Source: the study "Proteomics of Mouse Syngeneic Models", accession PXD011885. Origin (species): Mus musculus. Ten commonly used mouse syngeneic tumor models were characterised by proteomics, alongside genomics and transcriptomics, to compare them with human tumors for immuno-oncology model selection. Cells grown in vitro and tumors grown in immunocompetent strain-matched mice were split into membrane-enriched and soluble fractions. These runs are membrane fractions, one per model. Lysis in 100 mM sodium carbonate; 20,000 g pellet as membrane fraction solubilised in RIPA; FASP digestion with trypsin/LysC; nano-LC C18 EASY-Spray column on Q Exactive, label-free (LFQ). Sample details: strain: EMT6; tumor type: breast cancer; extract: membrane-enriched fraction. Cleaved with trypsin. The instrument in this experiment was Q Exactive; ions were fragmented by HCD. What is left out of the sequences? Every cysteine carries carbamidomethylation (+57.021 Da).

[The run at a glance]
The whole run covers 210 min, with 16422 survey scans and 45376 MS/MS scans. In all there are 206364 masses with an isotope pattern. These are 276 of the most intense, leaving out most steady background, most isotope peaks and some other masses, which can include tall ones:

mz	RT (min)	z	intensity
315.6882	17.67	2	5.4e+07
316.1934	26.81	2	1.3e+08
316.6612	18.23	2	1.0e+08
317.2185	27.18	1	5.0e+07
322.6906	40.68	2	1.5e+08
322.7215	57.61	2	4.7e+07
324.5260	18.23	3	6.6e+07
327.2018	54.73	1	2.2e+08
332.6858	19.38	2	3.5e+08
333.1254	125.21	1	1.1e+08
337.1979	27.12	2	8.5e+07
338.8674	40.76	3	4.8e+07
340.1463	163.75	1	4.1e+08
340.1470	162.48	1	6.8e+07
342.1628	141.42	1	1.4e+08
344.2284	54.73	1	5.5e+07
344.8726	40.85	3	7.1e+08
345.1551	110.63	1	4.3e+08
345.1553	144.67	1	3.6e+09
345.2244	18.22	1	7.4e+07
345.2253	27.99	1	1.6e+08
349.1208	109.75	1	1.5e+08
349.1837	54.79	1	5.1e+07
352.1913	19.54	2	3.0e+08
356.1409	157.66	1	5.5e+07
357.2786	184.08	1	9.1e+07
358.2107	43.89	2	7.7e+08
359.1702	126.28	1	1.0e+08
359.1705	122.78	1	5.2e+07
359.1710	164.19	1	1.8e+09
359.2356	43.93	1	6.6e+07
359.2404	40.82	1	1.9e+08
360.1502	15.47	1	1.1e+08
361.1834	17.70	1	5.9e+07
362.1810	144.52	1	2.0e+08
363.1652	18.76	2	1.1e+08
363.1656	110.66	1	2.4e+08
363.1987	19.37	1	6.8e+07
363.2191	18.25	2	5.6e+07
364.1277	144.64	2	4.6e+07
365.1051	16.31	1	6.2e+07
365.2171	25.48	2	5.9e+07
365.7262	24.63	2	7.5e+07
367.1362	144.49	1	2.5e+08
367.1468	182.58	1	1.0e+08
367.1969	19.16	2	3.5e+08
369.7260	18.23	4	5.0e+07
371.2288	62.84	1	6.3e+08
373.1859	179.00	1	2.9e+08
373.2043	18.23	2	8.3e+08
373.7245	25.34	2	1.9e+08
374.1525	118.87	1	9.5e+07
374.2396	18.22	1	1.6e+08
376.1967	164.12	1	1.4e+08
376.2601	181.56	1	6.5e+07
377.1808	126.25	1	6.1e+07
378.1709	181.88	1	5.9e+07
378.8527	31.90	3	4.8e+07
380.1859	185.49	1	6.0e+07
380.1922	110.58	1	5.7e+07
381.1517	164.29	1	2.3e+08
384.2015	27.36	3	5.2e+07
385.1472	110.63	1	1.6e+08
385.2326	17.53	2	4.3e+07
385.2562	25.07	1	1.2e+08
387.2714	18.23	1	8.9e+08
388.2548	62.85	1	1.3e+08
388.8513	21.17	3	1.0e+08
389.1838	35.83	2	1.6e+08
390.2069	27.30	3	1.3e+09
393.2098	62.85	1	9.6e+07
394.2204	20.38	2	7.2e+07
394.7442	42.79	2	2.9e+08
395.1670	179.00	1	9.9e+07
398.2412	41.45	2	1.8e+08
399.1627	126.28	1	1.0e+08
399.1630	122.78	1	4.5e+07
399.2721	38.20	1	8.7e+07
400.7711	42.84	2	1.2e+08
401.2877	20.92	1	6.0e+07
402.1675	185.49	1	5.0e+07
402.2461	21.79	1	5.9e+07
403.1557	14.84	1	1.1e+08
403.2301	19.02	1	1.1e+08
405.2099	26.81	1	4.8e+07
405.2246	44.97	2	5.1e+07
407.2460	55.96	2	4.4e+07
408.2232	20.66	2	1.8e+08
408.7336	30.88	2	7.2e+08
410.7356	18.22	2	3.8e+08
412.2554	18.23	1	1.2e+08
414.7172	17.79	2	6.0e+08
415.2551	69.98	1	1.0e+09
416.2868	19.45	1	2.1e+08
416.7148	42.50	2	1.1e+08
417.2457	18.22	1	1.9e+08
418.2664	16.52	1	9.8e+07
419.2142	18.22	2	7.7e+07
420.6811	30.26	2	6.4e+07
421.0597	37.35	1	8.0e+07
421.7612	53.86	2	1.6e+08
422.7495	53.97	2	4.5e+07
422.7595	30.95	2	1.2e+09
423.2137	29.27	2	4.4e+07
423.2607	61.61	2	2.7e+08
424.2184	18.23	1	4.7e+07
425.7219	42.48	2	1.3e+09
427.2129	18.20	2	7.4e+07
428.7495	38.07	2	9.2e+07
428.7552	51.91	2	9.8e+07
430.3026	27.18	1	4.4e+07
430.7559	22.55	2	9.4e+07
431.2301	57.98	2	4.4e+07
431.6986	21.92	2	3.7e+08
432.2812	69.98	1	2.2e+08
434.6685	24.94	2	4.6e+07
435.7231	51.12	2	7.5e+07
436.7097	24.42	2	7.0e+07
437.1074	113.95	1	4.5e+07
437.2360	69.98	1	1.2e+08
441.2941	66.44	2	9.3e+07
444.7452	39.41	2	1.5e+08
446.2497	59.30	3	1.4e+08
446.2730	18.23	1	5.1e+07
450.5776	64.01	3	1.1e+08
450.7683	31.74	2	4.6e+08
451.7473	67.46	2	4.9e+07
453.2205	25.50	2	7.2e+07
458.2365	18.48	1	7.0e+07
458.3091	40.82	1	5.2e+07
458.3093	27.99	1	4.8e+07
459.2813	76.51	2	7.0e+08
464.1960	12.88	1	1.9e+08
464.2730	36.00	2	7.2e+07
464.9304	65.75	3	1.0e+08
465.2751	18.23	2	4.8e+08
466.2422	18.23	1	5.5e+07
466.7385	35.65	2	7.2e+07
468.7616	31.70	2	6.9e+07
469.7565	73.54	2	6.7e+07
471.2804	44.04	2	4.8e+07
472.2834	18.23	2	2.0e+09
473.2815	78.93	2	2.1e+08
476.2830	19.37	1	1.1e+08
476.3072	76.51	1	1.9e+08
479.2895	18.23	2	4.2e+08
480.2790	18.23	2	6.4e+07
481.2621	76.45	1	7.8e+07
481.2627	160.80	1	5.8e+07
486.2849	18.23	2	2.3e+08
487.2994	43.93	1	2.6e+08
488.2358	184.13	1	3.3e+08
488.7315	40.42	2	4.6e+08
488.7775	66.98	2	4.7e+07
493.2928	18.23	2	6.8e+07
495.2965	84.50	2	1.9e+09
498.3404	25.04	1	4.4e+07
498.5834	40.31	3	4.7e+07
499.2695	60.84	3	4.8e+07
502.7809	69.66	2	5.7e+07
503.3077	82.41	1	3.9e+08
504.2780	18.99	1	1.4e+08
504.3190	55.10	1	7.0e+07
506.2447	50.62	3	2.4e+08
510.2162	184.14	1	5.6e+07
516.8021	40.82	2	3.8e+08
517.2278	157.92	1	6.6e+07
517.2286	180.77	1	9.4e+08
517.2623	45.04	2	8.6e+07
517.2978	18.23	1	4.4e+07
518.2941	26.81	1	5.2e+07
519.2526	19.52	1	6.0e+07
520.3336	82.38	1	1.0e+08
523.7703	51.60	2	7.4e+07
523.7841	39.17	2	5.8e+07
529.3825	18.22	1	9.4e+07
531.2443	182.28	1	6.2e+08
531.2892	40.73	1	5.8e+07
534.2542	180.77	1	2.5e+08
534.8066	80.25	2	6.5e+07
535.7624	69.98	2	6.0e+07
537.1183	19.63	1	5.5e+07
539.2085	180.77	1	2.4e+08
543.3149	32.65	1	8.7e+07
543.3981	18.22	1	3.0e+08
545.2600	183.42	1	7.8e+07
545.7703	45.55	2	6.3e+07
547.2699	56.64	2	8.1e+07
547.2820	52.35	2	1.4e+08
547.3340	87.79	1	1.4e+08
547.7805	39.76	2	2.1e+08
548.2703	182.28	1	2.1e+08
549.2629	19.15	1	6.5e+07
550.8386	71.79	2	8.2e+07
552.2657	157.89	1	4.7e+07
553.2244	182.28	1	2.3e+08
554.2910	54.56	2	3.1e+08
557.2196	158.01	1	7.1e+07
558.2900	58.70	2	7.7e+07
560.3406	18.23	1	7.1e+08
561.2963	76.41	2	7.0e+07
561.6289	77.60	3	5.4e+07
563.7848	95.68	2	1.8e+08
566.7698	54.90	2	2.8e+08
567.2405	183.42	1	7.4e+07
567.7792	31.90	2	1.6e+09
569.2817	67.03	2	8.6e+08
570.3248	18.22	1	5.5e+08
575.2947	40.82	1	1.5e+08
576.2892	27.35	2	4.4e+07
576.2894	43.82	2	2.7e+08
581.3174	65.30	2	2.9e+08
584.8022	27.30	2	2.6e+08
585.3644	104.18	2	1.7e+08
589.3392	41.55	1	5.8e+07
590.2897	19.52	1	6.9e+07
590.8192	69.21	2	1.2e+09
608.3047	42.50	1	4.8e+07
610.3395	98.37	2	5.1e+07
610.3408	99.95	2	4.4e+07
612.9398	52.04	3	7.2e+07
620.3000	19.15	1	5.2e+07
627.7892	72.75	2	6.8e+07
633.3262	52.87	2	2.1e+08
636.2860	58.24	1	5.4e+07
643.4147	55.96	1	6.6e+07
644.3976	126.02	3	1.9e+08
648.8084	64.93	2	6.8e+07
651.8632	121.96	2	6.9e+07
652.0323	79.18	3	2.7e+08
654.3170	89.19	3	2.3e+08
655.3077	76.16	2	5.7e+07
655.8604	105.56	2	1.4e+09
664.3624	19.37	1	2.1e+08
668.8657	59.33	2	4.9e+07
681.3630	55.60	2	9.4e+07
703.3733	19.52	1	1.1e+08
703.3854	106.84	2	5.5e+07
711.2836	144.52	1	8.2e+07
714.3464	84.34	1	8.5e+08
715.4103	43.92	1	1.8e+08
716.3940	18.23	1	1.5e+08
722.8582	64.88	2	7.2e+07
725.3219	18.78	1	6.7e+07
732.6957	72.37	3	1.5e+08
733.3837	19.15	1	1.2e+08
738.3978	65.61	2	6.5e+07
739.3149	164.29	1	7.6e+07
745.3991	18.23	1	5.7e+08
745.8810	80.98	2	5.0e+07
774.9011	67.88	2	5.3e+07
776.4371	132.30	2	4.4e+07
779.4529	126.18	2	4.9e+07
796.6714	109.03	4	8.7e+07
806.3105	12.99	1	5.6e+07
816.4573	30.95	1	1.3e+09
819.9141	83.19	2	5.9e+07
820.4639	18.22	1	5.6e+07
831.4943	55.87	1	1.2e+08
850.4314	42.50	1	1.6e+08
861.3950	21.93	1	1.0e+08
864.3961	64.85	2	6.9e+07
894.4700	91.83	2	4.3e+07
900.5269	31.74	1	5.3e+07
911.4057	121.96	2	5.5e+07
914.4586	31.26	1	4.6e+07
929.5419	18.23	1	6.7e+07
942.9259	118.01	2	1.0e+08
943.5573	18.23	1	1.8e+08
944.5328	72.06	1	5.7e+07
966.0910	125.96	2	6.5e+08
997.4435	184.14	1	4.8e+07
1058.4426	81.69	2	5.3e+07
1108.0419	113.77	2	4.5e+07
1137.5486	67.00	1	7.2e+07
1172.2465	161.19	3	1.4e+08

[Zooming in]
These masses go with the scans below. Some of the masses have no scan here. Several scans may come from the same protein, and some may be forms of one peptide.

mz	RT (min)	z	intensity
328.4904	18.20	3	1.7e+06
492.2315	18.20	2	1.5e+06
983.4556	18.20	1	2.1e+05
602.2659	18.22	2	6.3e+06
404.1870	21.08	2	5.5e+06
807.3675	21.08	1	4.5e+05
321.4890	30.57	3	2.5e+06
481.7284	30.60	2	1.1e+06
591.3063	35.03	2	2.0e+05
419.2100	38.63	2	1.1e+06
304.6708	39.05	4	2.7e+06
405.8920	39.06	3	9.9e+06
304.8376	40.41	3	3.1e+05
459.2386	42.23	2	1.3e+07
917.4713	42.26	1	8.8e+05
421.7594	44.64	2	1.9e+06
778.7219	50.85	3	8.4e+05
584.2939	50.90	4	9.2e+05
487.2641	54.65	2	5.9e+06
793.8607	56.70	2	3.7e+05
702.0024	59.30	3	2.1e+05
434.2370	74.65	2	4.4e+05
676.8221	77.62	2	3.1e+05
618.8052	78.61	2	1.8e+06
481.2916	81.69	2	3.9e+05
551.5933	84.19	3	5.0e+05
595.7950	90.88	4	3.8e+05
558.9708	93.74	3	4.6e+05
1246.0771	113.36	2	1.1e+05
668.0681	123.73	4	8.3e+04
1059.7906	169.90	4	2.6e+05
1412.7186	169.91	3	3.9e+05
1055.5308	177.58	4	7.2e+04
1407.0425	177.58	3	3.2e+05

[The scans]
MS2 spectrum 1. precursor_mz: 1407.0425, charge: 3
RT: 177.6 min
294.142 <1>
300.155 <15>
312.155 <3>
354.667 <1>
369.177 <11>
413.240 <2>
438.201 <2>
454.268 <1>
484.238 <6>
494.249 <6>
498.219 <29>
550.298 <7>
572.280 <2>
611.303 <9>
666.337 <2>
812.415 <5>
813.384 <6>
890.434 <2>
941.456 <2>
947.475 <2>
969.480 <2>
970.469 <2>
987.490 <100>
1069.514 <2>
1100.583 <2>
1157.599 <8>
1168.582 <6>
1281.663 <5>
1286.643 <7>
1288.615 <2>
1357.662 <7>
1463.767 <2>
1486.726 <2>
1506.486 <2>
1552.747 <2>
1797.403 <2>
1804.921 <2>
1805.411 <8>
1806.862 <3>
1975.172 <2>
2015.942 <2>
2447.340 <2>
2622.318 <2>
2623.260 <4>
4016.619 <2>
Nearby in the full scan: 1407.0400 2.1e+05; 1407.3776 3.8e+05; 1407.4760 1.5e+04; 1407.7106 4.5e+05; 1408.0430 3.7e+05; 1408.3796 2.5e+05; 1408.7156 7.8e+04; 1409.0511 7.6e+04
Fragment matches: y4 550.298; y7 890.434; y8 987.490; y8 2+ 494.249; y9 1100.583; y10 1157.599; y11 1286.643; y12 1357.662; y33 2+ 1804.921; b3 312.155; b4 369.177; b5 498.219; b6 611.303; y8-H2O 969.480; y8-NH3 970.469; b3-H2O 294.142; b10-H2O 947.475; int. LGE 300.155; int. LGEL 413.240; int. PPQD 438.201; int. PGTVE 484.238; y33 2+ 13C 1805.411
ID: (pyro)-QSLGELPGTVESLQEQVLSLLSQDQAQAEGLPPQDFLDR (very likely, 90%)

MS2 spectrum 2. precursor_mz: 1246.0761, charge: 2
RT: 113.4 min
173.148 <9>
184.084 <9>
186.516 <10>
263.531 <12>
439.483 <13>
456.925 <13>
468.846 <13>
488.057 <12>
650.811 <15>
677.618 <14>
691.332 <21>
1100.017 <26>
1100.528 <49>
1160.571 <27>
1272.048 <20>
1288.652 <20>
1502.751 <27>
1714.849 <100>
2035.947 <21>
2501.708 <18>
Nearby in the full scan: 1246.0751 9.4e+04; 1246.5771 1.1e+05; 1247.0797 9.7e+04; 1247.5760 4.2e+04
Fragment matches: y5 691.332; y9 1160.571; y10 1288.652; y12 1502.751; y14 1714.849; y19 2+ 1100.017; y19 2+ 13C 1100.528
ID: YEPDSANPDTLQCPIVLCGWR (very likely, 90%)

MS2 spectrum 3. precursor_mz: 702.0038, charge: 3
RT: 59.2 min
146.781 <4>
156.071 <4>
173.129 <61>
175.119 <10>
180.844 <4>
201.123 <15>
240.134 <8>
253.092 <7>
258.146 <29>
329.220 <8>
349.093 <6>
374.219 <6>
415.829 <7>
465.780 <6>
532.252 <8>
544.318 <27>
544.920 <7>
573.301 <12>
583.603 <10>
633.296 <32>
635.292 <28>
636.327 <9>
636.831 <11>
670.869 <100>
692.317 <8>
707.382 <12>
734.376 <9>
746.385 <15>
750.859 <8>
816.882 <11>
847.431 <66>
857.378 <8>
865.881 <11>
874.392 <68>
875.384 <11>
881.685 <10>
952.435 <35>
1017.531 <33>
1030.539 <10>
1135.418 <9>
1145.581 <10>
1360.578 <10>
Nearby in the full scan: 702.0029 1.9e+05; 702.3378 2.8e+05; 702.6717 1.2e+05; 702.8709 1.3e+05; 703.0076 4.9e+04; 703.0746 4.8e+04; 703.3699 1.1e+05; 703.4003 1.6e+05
Fragment matches: y1 175.119; y3 374.219; y5 544.318; y6 707.382; y11 2+ 636.327; y14 2+ 816.882; y15 2+ 874.392; y17 2+ 952.435; y17 3+ 635.292; b2 201.123; b3 258.146; b16 2+ 865.881; b3-H2O 240.134; b16-NH3 2+ 857.378; a2 173.129; y11 2+ 13C 636.831
ID: SLGVDMDDKNNAHYAVQAR (near certain, 99%)

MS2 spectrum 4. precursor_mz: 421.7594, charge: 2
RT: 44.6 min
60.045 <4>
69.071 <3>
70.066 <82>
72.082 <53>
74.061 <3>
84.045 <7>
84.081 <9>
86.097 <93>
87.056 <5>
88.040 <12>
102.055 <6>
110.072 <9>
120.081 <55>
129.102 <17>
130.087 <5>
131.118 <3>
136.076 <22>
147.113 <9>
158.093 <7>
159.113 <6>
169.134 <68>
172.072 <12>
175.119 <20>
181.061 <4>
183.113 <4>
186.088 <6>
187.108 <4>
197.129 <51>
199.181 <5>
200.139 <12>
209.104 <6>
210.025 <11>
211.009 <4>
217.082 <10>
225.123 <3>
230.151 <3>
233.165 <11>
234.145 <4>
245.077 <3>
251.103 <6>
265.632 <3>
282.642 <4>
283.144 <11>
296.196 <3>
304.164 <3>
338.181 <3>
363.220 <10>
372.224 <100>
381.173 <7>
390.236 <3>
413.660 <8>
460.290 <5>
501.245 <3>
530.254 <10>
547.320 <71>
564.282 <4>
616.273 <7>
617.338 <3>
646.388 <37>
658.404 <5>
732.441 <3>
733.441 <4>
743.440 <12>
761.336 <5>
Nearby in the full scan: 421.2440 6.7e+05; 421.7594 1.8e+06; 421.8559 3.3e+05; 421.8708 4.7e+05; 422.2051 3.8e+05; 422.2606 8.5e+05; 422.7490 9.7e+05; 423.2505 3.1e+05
Fragment matches: y1 175.119; y4 460.290; y5 547.320; y6 646.388; y7 743.440; y7 2+ 372.224; b2 197.129; b3 296.196; y1-NH3 158.093; y7-H2O 2+ 363.220; a2 169.134; int. VS-CO 159.113; int. VS 187.108; imm(S) 60.045; imm(P) 70.066; imm(V) 72.082; imm(T) 74.061; imm(L/I) 86.097
ID: VPVSTALR (near certain, 99%)

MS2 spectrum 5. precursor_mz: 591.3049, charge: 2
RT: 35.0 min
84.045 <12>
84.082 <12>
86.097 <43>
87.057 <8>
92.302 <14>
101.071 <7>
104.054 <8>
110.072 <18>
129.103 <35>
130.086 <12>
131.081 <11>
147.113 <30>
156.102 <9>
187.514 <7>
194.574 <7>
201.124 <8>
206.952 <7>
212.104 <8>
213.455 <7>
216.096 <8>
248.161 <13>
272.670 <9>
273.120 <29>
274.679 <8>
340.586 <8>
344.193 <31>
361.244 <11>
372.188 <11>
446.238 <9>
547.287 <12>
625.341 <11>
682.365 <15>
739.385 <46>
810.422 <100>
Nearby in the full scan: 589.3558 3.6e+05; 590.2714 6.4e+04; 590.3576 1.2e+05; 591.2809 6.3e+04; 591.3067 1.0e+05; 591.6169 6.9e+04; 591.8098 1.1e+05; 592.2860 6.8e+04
Fragment matches: y7 625.341; y8 682.365; y9 739.385; y10 810.422; b3 216.096; b4 273.120; b5 372.188; a2 131.081; a5 344.193; int. GGP 212.104
ID: SAGGVAGGPAAGPGR (very likely, 90%)

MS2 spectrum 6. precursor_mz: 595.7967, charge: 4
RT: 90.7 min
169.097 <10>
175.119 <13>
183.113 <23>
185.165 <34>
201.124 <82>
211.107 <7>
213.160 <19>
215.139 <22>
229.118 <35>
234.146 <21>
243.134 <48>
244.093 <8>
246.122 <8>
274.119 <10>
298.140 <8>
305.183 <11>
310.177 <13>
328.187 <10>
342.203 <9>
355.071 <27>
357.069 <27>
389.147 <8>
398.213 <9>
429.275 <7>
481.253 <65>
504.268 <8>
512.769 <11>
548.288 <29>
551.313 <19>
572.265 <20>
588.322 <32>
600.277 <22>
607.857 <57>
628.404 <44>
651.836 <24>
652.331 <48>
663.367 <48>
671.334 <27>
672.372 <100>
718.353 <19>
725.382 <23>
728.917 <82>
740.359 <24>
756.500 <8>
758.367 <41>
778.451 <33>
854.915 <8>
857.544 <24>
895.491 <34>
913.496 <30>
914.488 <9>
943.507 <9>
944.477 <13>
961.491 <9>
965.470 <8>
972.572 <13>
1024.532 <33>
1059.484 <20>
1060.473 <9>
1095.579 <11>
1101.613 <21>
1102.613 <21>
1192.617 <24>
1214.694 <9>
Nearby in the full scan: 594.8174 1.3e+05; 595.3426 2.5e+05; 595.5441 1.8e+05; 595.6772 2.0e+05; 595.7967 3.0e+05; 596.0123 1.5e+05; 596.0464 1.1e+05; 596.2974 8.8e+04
Fragment matches: y1 175.119; y4 588.322; y5 725.382; y7 895.491; y8 1024.532; y8 2+ 512.769; y9 1095.579; y9 2+ 548.288; y10 1192.617; y10 3+ 398.213; y12 2+ 718.353; y14 2+ 854.915; b5 572.265; b6 671.334; b7 758.367; b9 1059.484; y11-H2O 2+ 651.836; y11-NH3 2+ 652.331; b7-H2O 740.359; int. PAE 298.140; int. SWD 389.147
ID: KENAEVSWDQPAEGLHNWIR selected as M+1 (near certain, 99%)

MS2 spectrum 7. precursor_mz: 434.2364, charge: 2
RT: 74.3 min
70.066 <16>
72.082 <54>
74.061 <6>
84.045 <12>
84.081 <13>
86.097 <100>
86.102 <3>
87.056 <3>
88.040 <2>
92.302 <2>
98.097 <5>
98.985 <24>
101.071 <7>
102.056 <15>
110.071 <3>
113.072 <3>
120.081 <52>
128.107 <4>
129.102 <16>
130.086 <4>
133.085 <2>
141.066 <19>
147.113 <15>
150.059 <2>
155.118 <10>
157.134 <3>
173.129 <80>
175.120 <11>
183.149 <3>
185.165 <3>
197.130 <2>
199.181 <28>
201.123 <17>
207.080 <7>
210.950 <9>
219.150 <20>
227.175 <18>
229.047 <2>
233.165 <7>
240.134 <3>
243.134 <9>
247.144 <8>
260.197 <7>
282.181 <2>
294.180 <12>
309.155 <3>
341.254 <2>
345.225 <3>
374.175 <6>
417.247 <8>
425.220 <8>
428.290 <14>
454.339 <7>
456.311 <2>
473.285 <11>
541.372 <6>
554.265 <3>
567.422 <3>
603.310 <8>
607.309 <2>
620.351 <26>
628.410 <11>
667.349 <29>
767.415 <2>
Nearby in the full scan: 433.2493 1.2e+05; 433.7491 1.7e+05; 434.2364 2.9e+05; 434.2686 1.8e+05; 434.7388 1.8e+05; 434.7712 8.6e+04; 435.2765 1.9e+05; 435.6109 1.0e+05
Fragment matches: y1 147.113; y2 294.180; y3 425.220; y4 554.265; y5 667.349; b2 201.123; y1-H2O 129.102; y1-NH3 130.086; a1 74.061; a2 173.129; int. IE 243.134; int. IEM 374.175; imm(V) 72.082; imm(E-H2O) 84.045; imm(K-NH3) 84.081; imm(L/I) 86.097; imm(E) 102.056; imm(F) 120.081
ID: TVIEMFK (near certain, 99%)

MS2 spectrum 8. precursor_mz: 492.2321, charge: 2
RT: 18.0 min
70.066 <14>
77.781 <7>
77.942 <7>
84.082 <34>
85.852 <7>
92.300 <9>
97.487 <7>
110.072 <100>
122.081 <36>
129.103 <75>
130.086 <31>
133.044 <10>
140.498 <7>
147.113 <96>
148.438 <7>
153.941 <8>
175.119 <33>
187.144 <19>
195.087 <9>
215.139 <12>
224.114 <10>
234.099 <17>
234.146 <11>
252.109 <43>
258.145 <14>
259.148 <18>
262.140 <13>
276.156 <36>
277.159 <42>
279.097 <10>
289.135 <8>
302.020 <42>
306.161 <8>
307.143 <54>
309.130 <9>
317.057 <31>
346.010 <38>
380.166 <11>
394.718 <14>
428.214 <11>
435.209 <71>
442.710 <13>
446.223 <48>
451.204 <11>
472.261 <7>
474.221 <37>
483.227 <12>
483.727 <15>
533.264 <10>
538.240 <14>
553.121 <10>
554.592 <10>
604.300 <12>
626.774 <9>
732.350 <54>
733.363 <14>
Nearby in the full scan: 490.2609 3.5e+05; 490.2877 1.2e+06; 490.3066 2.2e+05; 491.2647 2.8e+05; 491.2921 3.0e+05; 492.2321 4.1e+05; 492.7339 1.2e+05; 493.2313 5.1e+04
Fragment matches: y1 147.113; y2 262.140; y4 446.223; y5 533.264; y6 604.300; y8 732.350; y9 2+ 435.209; b3 252.109; b4 309.130; b5 380.166; b6 451.204; b7 538.240; y1-H2O 129.103; y1-NH3 130.086; y4-H2O 428.214; b3-H2O 234.099; a3 224.114; p-H2O 2+ 483.227; p-NH3 2+ 483.727; int. GH 195.087; imm(P) 70.066; imm(K-NH3) 84.082; imm(H) 110.072
ID: GGHGAASPSDK (near certain, 99%)

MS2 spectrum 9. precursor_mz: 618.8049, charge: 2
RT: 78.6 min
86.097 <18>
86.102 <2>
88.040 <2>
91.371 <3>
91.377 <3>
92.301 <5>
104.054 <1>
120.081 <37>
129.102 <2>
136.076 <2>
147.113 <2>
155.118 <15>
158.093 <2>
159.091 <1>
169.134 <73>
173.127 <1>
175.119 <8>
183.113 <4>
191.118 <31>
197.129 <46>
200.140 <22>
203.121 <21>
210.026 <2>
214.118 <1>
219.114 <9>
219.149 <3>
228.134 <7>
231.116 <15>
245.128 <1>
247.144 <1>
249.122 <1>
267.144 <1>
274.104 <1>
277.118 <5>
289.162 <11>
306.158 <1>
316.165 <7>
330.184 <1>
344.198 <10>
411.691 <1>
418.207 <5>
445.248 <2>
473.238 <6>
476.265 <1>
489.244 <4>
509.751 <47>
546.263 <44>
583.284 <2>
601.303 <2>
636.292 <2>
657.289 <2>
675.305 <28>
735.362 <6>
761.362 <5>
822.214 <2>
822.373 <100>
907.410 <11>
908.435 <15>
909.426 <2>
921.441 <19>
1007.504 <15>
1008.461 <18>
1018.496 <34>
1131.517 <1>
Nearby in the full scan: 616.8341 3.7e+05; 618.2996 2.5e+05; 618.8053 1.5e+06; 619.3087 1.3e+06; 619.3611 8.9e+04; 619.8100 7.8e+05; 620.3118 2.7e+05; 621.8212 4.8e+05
Fragment matches: y1 175.119; y3 289.162; y4 418.207; y5 489.244; y6 546.263; y7 675.305; y8 822.373; y8 2+ 411.691; y9 921.441; y10 1018.496; y10 2+ 509.751; y11 2+ 583.284; b2 219.114; b3 316.165; y1-NH3 158.093; y7-H2O 657.289; a2 191.118; int. PV-CO 169.134; int. PV 197.129; int. VF-CO 219.149; int. FP 245.128; int. VF 247.144; int. FE-CO 249.122; int. FE 277.118; int. FPV 344.198; int. PVFE 473.238; int. PVFEGA 601.303; imm(F) 120.081
ID: AFPVFEGAEGGR (near certain, 99%)

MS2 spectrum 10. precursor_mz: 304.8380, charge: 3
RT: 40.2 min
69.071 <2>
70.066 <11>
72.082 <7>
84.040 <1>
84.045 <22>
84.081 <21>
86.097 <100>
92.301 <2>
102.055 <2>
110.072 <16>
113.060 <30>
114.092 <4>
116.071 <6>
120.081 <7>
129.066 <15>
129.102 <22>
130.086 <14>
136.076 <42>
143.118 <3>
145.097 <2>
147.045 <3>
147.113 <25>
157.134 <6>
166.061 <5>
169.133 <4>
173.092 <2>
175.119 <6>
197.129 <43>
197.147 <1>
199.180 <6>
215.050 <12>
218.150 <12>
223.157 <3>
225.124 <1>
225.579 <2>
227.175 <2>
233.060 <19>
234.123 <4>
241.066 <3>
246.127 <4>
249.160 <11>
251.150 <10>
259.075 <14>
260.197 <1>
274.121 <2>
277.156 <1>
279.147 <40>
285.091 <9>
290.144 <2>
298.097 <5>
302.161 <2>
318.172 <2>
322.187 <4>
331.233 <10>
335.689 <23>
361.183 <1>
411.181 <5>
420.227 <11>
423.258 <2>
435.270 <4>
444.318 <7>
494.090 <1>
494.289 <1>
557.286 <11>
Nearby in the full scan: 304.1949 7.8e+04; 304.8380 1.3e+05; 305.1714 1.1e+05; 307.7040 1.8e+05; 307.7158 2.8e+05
Fragment matches: y1 147.113; y2 260.197; y3 420.227; y4 557.286; y4 2+ 279.147; y5 2+ 335.689; y1-H2O 129.102; y1-NH3 130.086; b2-H2O 225.124; a1 102.055; int. LHC 411.181; imm(E-H2O) 84.045; imm(K-NH3) 84.081; imm(L/I) 86.097; imm(H) 110.072
ID: EILHCLK (near certain, 99%)

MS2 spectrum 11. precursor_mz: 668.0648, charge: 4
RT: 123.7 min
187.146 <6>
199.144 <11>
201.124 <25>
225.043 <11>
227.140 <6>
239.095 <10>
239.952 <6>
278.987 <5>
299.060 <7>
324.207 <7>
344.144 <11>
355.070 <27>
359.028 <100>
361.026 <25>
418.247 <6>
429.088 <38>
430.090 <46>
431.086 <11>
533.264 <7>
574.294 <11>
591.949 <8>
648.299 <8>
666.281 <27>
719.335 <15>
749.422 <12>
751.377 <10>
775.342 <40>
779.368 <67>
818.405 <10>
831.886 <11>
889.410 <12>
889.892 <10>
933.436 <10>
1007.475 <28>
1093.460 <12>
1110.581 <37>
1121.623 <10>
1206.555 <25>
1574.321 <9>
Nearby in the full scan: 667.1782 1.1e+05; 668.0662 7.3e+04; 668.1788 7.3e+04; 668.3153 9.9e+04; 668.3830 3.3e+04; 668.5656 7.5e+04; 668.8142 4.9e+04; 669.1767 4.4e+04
Fragment matches: y3 418.247; y4 533.264; y5 648.299; y6 719.335; y7 818.405; y8 933.436; y9 1093.460; y10 1206.555; y13 2+ 775.342; y14 2+ 831.886; y15 2+ 889.410; b7 666.281; b8 779.368; b10 1007.475; a8 751.377; int. DLD 344.144
ID: LEHGDGGILDLDDILCDVADDKDR (near certain, 99%)

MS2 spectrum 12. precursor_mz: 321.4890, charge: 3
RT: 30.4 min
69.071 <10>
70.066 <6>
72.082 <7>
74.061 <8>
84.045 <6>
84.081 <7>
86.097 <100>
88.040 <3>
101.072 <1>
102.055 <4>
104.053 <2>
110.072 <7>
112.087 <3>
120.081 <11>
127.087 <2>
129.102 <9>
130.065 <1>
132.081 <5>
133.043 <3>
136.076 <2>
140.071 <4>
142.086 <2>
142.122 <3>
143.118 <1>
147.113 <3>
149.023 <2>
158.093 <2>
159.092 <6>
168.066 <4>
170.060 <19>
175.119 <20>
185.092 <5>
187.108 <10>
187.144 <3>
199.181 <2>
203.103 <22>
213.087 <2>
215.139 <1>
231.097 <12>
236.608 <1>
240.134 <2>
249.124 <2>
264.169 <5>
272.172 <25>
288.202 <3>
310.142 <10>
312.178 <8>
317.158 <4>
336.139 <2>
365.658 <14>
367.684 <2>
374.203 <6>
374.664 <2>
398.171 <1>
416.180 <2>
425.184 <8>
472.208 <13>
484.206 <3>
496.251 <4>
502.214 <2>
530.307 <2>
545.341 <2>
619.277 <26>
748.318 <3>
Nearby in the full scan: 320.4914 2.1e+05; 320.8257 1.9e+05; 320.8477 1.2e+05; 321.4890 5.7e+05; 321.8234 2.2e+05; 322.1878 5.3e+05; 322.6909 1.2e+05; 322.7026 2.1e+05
Fragment matches: y1 175.119; y2 312.178; y3 472.208; y3 2+ 236.608; y4 619.277; y4 2+ 310.142; y5 748.318; y5 2+ 374.664; y6 2+ 425.184; b2 215.139; y1-NH3 158.093; y5-H2O 2+ 365.658; y6-H2O 2+ 416.180; a2 187.144; int. TE-CO 203.103; int. TE-H2O 213.087; int. TE 231.097; imm(T) 74.061; imm(E-H2O) 84.045; imm(L/I) 86.097; imm(E) 102.055; imm(H) 110.072; imm(R-NH3) 112.087; imm(F) 120.081; imm(C(cam)) 133.043
ID: ITEFCHR (near certain, 99%)

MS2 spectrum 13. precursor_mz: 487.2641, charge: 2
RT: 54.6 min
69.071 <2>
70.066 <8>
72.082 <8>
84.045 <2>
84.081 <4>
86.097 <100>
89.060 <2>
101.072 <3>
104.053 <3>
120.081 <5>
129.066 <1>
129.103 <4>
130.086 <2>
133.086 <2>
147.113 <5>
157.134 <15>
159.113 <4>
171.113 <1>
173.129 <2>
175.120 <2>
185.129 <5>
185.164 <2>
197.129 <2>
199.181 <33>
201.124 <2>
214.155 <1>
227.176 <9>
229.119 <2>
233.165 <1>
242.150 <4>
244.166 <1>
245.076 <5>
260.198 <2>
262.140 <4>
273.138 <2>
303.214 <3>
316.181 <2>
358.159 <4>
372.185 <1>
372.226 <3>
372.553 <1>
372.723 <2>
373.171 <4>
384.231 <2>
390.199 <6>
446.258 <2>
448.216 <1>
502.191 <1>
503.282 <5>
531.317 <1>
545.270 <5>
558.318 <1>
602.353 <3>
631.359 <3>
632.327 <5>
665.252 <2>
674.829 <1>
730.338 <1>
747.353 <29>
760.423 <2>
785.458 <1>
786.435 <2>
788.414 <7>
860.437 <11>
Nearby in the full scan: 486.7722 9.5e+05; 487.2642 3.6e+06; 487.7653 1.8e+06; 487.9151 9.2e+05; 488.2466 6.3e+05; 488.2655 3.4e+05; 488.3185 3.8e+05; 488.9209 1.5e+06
Fragment matches: y1 147.113; y2 262.140; y3 390.199; y4 503.282; y5 632.327; y6 747.353; y7 860.437; b2 227.176; y1-H2O 129.103; y1-NH3 130.086; y3-H2O 372.185; y3-NH3 373.171; a2 199.181; int. LD-CO 201.124; int. IQ-CO 214.155; int. LD 229.119; int. IQ 242.150; int. DE 245.076; int. LDE 358.159; imm(E-H2O) 84.045; imm(K-NH3) 84.081; imm(L/I) 86.097; imm(Q) 101.072
ID: ILDEIQDK (near certain, 99%)

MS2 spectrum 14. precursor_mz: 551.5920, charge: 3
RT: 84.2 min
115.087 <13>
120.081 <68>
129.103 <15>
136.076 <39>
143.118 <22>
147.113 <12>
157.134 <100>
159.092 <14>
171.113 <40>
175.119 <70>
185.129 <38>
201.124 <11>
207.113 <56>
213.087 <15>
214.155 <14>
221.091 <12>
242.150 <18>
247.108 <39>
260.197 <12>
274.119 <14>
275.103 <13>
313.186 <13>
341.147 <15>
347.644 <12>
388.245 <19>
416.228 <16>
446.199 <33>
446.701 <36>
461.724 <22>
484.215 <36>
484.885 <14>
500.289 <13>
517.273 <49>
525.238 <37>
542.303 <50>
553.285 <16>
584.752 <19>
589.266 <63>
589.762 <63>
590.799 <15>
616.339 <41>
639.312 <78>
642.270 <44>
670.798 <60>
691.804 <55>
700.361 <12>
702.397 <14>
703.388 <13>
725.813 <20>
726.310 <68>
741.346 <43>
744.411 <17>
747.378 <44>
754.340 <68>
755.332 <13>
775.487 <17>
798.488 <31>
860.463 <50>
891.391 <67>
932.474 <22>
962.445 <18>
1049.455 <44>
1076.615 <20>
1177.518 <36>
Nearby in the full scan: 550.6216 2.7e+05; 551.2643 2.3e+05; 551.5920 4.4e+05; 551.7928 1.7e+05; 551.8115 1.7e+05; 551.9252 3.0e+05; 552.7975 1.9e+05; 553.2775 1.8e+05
Fragment matches: y1 175.119; y4 639.312; y5 754.340; y6 891.391; y6 2+ 446.199; y7 962.445; y8 1049.455; y8 2+ 525.238; y10 1177.518; y10 2+ 589.266; y11 2+ 670.798; b2 185.129; b3 313.186; y12-H2O 2+ 725.813; y12-NH3 2+ 726.310; a2 157.134; int. IQ-CO 214.155; int. YG 221.091; int. IQ 242.150; imm(F) 120.081; imm(Y) 136.076; imm(W) 159.092; y6 2+ 13C 446.701
ID: AIQYGASAHDWMFR (near certain, 99%)

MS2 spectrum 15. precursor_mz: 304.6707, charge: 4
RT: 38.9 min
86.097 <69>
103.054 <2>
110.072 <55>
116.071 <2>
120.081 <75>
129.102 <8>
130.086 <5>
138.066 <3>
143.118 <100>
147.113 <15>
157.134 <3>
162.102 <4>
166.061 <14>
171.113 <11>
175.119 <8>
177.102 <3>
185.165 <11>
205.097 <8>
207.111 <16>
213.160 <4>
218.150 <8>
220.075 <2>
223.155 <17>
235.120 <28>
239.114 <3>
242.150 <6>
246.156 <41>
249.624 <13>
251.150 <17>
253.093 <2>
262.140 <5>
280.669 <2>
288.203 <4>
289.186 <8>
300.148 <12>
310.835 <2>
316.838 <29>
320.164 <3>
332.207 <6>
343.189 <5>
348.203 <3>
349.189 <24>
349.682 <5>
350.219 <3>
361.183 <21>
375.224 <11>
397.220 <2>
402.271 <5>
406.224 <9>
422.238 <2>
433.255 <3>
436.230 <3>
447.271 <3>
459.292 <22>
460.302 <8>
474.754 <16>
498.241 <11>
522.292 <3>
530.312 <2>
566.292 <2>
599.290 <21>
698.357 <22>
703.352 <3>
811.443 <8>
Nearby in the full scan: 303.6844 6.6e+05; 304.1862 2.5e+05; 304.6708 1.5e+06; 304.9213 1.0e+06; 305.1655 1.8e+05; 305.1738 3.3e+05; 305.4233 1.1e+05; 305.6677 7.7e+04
Fragment matches: y1 175.119; y2 246.156; y3 361.183; y4 498.241; y4 2+ 249.624; y5 599.290; y5 2+ 300.148; y6 698.357; y6 2+ 349.682; y7 811.443; y7 2+ 406.224; y8 2+ 474.754; y8 3+ 316.838; y9 3+ 349.189; b2 171.113; y7-H2O 2+ 397.220; a2 143.118; int. LV-CO 185.165; int. LV 213.160; int. HL-CO 223.155; int. PH 235.120; int. TH 239.114; int. HL 251.150; int. HD 253.093; int. IPH 348.203; int. HLV 350.219; int. PHLV 447.271; imm(L/I) 86.097; imm(H) 110.072
ID: GIPHLVTHDAR (near certain, 99%)

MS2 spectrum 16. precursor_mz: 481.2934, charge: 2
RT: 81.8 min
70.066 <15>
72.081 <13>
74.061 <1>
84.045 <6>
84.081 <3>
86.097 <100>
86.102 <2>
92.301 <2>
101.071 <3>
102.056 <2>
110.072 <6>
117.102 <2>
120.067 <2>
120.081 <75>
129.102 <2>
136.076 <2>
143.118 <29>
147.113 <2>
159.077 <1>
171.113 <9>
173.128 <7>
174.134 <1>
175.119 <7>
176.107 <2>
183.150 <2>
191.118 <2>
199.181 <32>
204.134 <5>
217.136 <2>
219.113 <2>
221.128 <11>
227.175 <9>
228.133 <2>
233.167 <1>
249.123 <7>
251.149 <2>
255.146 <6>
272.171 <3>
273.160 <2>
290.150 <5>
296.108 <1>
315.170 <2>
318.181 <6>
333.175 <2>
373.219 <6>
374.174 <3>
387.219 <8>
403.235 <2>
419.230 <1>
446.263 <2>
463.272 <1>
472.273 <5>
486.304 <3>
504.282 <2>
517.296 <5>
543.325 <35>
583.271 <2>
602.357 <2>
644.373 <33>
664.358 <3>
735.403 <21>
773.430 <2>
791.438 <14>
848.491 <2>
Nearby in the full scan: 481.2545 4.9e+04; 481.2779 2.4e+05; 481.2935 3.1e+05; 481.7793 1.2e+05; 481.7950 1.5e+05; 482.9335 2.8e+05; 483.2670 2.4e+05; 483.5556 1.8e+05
Fragment matches: y1 147.113; y2 204.134; y3 333.175; y4 446.263; y5 517.296; y6 664.358; y7 735.403; y8 848.491; b2 227.175; y1-H2O 129.102; y3-H2O 315.170; a2 199.181; int. AF-CO 191.118; int. AF 219.113; int. AFA 290.150; int. IAFA 403.235; imm(E-H2O) 84.045; imm(K-NH3) 84.081; imm(L/I) 86.097; imm(E) 102.056; imm(F) 120.081
ID: IIAFALEGK (very likely, 90%)
Another precursor seems to contribute: GLFTGLTPR, charge 2, m/z 481.28; its peaks: b2 171.113; y1 175.119; y2 272.171; b3 318.181; y3 373.219; b4 419.230; y4 486.304; y5 543.325; y6 644.373; y7 791.438

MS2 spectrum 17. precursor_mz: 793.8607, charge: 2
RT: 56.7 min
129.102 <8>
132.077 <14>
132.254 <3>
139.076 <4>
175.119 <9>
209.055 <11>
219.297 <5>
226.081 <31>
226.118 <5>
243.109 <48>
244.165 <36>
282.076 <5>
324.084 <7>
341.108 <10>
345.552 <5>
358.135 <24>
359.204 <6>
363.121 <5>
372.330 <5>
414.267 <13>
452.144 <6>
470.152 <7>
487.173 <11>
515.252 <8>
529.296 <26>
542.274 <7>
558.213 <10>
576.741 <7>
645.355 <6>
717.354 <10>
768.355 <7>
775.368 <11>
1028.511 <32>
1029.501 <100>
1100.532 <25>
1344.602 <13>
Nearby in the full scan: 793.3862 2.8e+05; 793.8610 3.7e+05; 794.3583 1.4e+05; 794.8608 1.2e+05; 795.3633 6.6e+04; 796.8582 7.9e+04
Fragment matches: y2 244.165; y4 414.267; y5 529.296; y7 717.354; y10 1029.501; y10 2+ 515.252; y11 1100.532; y13 1344.602; b2 243.109; b3 358.135; b4 487.173; b5 558.213; y1-H2O 129.102; b2-NH3 226.081; b3-NH3 341.108; b4-NH3 470.152; int. PQ 226.118
ID: NQDEAPQSGMN(deam)GLPK (near certain, 99%)

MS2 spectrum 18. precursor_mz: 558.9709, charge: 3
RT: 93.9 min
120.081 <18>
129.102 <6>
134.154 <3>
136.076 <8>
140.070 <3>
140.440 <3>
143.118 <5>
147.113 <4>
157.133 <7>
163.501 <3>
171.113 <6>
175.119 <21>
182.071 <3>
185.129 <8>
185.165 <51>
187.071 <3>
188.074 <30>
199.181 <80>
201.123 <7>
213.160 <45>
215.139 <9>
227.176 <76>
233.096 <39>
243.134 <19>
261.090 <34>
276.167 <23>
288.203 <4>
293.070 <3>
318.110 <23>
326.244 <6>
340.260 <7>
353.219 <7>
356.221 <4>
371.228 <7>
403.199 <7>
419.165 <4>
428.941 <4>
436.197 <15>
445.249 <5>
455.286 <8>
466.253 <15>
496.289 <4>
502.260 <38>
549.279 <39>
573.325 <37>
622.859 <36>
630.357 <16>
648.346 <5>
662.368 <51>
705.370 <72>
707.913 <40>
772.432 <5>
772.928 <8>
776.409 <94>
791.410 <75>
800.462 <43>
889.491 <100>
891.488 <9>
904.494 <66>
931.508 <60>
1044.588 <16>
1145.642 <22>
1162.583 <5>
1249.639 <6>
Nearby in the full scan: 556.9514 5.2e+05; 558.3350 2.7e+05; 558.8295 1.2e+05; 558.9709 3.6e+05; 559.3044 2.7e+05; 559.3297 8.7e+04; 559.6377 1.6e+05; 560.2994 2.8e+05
Fragment matches: y1 175.119; y2 276.167; y4 502.260; y5 630.357; y7 800.462; y8 931.508; y8 2+ 466.253; y9 1044.588; y10 1145.642; y10 2+ 573.325; y11 2+ 622.859; y13 2+ 707.913; y14 2+ 772.432; b2 261.090; b3 318.110; a2 233.096; int. GIVT 371.228; int. TIMG 403.199; int. VTIM 445.249; y14 2+ 13C 772.928
ID: MEGIVTIMGLKPETR (near certain, 99%)

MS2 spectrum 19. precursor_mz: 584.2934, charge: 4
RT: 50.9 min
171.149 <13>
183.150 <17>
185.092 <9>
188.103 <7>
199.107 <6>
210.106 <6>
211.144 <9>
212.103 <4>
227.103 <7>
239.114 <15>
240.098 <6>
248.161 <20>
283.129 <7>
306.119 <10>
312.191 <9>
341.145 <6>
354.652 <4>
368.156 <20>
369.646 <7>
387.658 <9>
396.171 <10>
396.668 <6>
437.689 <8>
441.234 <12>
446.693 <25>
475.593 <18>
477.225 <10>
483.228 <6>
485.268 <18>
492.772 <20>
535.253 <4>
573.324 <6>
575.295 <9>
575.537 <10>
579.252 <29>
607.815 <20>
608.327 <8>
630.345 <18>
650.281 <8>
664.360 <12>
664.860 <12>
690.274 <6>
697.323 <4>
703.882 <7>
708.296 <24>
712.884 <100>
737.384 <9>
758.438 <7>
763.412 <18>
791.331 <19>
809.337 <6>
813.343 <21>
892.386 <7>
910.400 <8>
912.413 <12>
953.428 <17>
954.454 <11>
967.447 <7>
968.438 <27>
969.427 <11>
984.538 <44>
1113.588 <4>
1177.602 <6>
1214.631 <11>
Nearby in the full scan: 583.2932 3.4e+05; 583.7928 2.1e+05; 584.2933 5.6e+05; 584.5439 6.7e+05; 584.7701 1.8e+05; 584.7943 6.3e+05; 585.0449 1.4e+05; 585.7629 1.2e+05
Fragment matches: y2 248.161; y5 573.324; y6 630.345; y7 758.438; y9 984.538; y9 2+ 492.772; y10 1113.588; y11 1214.631; y11 2+ 607.815; y12 2+ 664.360; y13 2+ 712.884; y13 3+ 475.593; y14 2+ 763.412; b2 239.114; b3 368.156; b5 579.252; b6 708.296; b6 2+ 354.652; b7 809.337; b8 910.400; y13-H2O 2+ 703.882; b7-H2O 791.331; b7-H2O 2+ 396.171; b7-NH3 2+ 396.668; b8-H2O 892.386; b8-H2O 2+ 446.693; int. PL-CO 183.150; int. TP 199.107; int. PL 211.144; int. PN 212.103; int. EP 227.103; int. TPL 312.191; int. EPN 341.145; int. PLTE 441.234; y12 2+ 13C 664.860
ID: HTEPNETTPLTEPEKGPVETK (near certain, 99%)

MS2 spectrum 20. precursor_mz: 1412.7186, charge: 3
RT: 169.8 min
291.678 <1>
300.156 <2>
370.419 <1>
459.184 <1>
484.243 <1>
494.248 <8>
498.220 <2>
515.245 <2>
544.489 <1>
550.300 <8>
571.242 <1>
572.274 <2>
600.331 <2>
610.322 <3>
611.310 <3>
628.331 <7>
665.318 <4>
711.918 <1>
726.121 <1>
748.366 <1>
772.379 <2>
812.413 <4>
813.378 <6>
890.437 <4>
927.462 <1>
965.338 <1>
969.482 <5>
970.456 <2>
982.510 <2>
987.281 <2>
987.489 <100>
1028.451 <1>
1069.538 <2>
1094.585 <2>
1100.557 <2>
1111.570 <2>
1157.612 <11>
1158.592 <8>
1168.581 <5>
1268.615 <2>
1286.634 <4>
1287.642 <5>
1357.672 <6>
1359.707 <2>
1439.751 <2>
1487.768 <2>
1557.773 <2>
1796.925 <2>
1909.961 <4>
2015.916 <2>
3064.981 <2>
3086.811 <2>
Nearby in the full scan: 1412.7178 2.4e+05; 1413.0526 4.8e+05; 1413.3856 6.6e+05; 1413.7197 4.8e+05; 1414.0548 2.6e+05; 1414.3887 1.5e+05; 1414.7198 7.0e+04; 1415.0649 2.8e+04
Compared with scan 1, the neutral mass is about 17.03 Da heavier. Shared peaks include that scan's y4, y7, y8, y8 2+, y10, y11 and y12. Shifted by that mass: that scan's b5 to 515.245, b6 to 628.331.
Fragment matches: y4 550.300; y5 665.318; y7 890.437; y8 987.489; y8 2+ 494.248; y9 1100.557; y10 1157.612; y11 1286.634; y12 1357.672; b5 515.245; b6 628.331; b10 982.510; b11 1111.570; b14 1439.751; y8-H2O 969.482; y8-NH3 970.456; y11-H2O 1268.615; b5-NH3 498.220; b6-H2O 610.322; b6-NH3 611.310; a6 600.331; int. LGE 300.156; int. SQDQ 459.184; int. PGTVE 484.243; y11 13C 1287.642
ID: QSLGELPGTVESLQEQVLSLLSQDQAQAEGLPPQDFLDR (very likely, 90%)

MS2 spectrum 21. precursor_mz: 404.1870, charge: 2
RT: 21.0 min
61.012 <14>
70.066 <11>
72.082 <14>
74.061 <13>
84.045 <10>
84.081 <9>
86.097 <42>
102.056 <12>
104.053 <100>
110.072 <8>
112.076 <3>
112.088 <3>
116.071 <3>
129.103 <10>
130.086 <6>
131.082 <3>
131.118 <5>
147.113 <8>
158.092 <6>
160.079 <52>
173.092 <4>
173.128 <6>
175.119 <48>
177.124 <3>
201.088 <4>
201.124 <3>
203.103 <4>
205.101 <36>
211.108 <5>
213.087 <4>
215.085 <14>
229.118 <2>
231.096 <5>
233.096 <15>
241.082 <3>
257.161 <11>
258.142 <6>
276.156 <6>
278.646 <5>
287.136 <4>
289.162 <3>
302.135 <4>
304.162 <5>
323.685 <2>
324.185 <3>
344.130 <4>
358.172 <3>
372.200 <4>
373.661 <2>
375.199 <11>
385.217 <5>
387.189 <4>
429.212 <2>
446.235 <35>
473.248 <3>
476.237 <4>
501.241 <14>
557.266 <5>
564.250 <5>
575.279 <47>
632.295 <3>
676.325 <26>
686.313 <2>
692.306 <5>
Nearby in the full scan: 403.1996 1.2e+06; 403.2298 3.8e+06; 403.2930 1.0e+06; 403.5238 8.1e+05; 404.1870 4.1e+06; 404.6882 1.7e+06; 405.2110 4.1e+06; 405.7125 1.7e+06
Fragment matches: y1 175.119; y2 304.162; y3 375.199; y4 446.235; y5 575.279; y6 676.325; b2 233.096; y1-NH3 158.092; y2-NH3 287.136; y3-NH3 358.172; y4-NH3 429.212; y5-H2O 557.266; b2-H2O 215.085; b3-H2O 344.130; a2 205.101; int. EA-CO 173.092; int. EA 201.088; int. TE-CO 203.103; int. TE-H2O 213.087; int. TE 231.096; int. TEA 302.135; imm(T) 74.061; imm(E-H2O) 84.045; imm(E) 102.056; imm(M) 104.053; imm(R-NH3) 112.088
ID: MTEAAER (near certain, 99%)

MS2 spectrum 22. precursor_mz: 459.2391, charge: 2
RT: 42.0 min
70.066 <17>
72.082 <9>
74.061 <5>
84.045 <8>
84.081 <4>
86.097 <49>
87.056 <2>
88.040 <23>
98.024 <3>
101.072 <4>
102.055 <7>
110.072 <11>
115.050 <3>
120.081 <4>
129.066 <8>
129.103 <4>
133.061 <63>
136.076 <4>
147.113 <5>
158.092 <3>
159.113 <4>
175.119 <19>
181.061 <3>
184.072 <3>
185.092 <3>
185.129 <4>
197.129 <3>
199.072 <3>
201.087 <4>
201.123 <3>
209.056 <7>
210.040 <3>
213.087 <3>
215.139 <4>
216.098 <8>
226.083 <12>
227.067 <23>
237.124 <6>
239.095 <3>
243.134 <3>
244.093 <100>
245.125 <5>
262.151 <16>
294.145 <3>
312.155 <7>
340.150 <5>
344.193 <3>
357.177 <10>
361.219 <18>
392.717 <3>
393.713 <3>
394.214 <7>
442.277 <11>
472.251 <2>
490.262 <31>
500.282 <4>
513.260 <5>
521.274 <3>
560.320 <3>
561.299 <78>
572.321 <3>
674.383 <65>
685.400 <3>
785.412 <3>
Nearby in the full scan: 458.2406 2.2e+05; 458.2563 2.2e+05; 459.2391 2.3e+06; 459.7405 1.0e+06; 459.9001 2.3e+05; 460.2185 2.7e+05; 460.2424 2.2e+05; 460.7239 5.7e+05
Fragment matches: y1 175.119; y2 262.151; y3 361.219; y4 490.262; y5 561.299; y6 674.383; b2 244.093; b3 357.177; y1-NH3 158.092; y2-NH3 245.125; y3-NH3 344.193; y4-H2O 472.251; y4-NH3 2+ 237.124; y7-NH3 785.412; y7-H2O 2+ 392.717; b2-H2O 226.083; b2-NH3 227.067; b3-NH3 340.150; a1 88.040; a2 216.098; int. LA 185.129; int. AE 201.087; imm(V) 72.082; imm(E-H2O) 84.045; imm(L/I) 86.097; imm(Q) 101.072; imm(E) 102.055
ID: DQLAEVSR (near certain, 99%)

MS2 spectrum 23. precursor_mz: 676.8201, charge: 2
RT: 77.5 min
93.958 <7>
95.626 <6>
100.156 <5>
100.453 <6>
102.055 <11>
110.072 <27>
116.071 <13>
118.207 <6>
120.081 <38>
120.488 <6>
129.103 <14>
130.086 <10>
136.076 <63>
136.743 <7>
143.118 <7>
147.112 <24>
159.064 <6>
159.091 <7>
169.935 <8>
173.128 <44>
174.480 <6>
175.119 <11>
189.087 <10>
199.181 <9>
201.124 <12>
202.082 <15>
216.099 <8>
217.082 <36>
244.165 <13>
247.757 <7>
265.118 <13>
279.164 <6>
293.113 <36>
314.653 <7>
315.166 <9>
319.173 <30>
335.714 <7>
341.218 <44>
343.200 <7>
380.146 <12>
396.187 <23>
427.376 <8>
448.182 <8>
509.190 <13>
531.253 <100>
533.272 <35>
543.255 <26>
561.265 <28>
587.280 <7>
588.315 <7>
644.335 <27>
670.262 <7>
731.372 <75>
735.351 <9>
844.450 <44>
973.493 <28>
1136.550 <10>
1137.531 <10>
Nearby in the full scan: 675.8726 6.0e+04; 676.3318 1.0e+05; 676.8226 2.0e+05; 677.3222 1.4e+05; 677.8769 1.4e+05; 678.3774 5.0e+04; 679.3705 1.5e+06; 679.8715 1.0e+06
Fragment matches: y1 175.119; y3 319.173; y5 531.253; y6 644.335; y7 731.372; y8 844.450; y9 973.493; y10 1136.550; b2 217.082; b3 380.146; b4 509.190; a2 189.087; int. LS-CO 173.128; int. LS 201.124; int. EY-CO 265.118; int. EY 293.113; imm(E) 102.055; imm(Y) 136.076
ID: SEYELSIPDSGR (near certain, 99%)

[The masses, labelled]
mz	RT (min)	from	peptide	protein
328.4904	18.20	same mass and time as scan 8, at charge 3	GGHGAASPSDK	Ckap4
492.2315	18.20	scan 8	GGHGAASPSDK	Ckap4
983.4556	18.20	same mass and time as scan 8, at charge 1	GGHGAASPSDK	Ckap4
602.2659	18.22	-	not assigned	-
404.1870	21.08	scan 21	MTEAAER	Iap
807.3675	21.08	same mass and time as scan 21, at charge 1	MTEAAER	Iap
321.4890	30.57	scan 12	ITEFCHR	P4hb
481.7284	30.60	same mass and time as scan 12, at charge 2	ITEFCHR	P4hb
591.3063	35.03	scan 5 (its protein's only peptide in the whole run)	SAGGVAGGPAAGPGR	Slc25a28 (rests on one peptide)
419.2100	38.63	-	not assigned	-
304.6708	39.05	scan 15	GIPHLVTHDAR	Rps4x
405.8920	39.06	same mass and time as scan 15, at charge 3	GIPHLVTHDAR	Rps4x
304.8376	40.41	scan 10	EILHCLK	Nsun2
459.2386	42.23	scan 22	DQLAEVSR	Iap
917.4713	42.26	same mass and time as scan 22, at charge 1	DQLAEVSR	Iap
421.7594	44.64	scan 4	VPVSTALR	a variant or close relative of Iap
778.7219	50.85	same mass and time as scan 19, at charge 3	HTEPNETTPLTEPEKGPVETK	a variant or close relative of Ncam1
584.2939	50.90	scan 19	HTEPNETTPLTEPEKGPVETK	a variant or close relative of Ncam1
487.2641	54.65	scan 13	ILDEIQDK	Iap
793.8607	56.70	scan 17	NQDEAPQSGMN(deam)GLPK	Arln
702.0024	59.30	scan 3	SLGVDMDDKNNAHYAVQAR	Gtpbp4
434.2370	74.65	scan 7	TVIEMFK	Ehmt1
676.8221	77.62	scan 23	SEYELSIPDSGR	Pkn2
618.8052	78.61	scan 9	AFPVFEGAEGGR	Iap
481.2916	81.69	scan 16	IIAFALEGK	Tgoln1 (or a close relative)
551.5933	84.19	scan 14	AIQYGASAHDWMFR	Bcat2
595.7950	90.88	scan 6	KENAEVSWDQPAEGLHNWIR selected as M+1	Aldh1l2
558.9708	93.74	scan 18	MEGIVTIMGLKPETR	Ncam1
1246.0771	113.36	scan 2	YEPDSANPDTLQCPIVLCGWR	Nsun2
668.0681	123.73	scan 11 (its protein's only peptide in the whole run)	LEHGDGGILDLDDILCDVADDKDR	Pard3 (rests on one peptide)
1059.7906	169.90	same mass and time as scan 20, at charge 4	QSLGELPGTVESLQEQVLSLLSQDQAQAEGLPPQDFLDR	Ckap4
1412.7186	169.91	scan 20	QSLGELPGTVESLQEQVLSLLSQDQAQAEGLPPQDFLDR	Ckap4
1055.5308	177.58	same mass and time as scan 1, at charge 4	(pyro)-QSLGELPGTVESLQEQVLSLLSQDQAQAEGLPPQDFLDR	Ckap4
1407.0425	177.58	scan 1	(pyro)-QSLGELPGTVESLQEQVLSLLSQDQAQAEGLPPQDFLDR	Ckap4

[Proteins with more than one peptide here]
- Scans 1, 8 and 20: 2 peptides of Cytoskeleton-associated protein 4 (Ckap4, Q8BMK4). These scans cover residues 11-21 and 467-505 of its 575 residues.
- Scans 2 and 10: 2 peptides of RNA cytosine C(5)-methyltransferase NSUN2 (Nsun2, Q1HFZ0). These scans cover residues 89-95 and 660-680 of its 757 residues.
- Scans 4, 9, 13, 21 and 22: 5 peptides of IgE-binding protein (Iap, P03975) or of its close relatives.
- Scans 18 and 19: 2 peptides of Neural cell adhesion molecule 1 (Ncam1, P13595) or of its close relatives.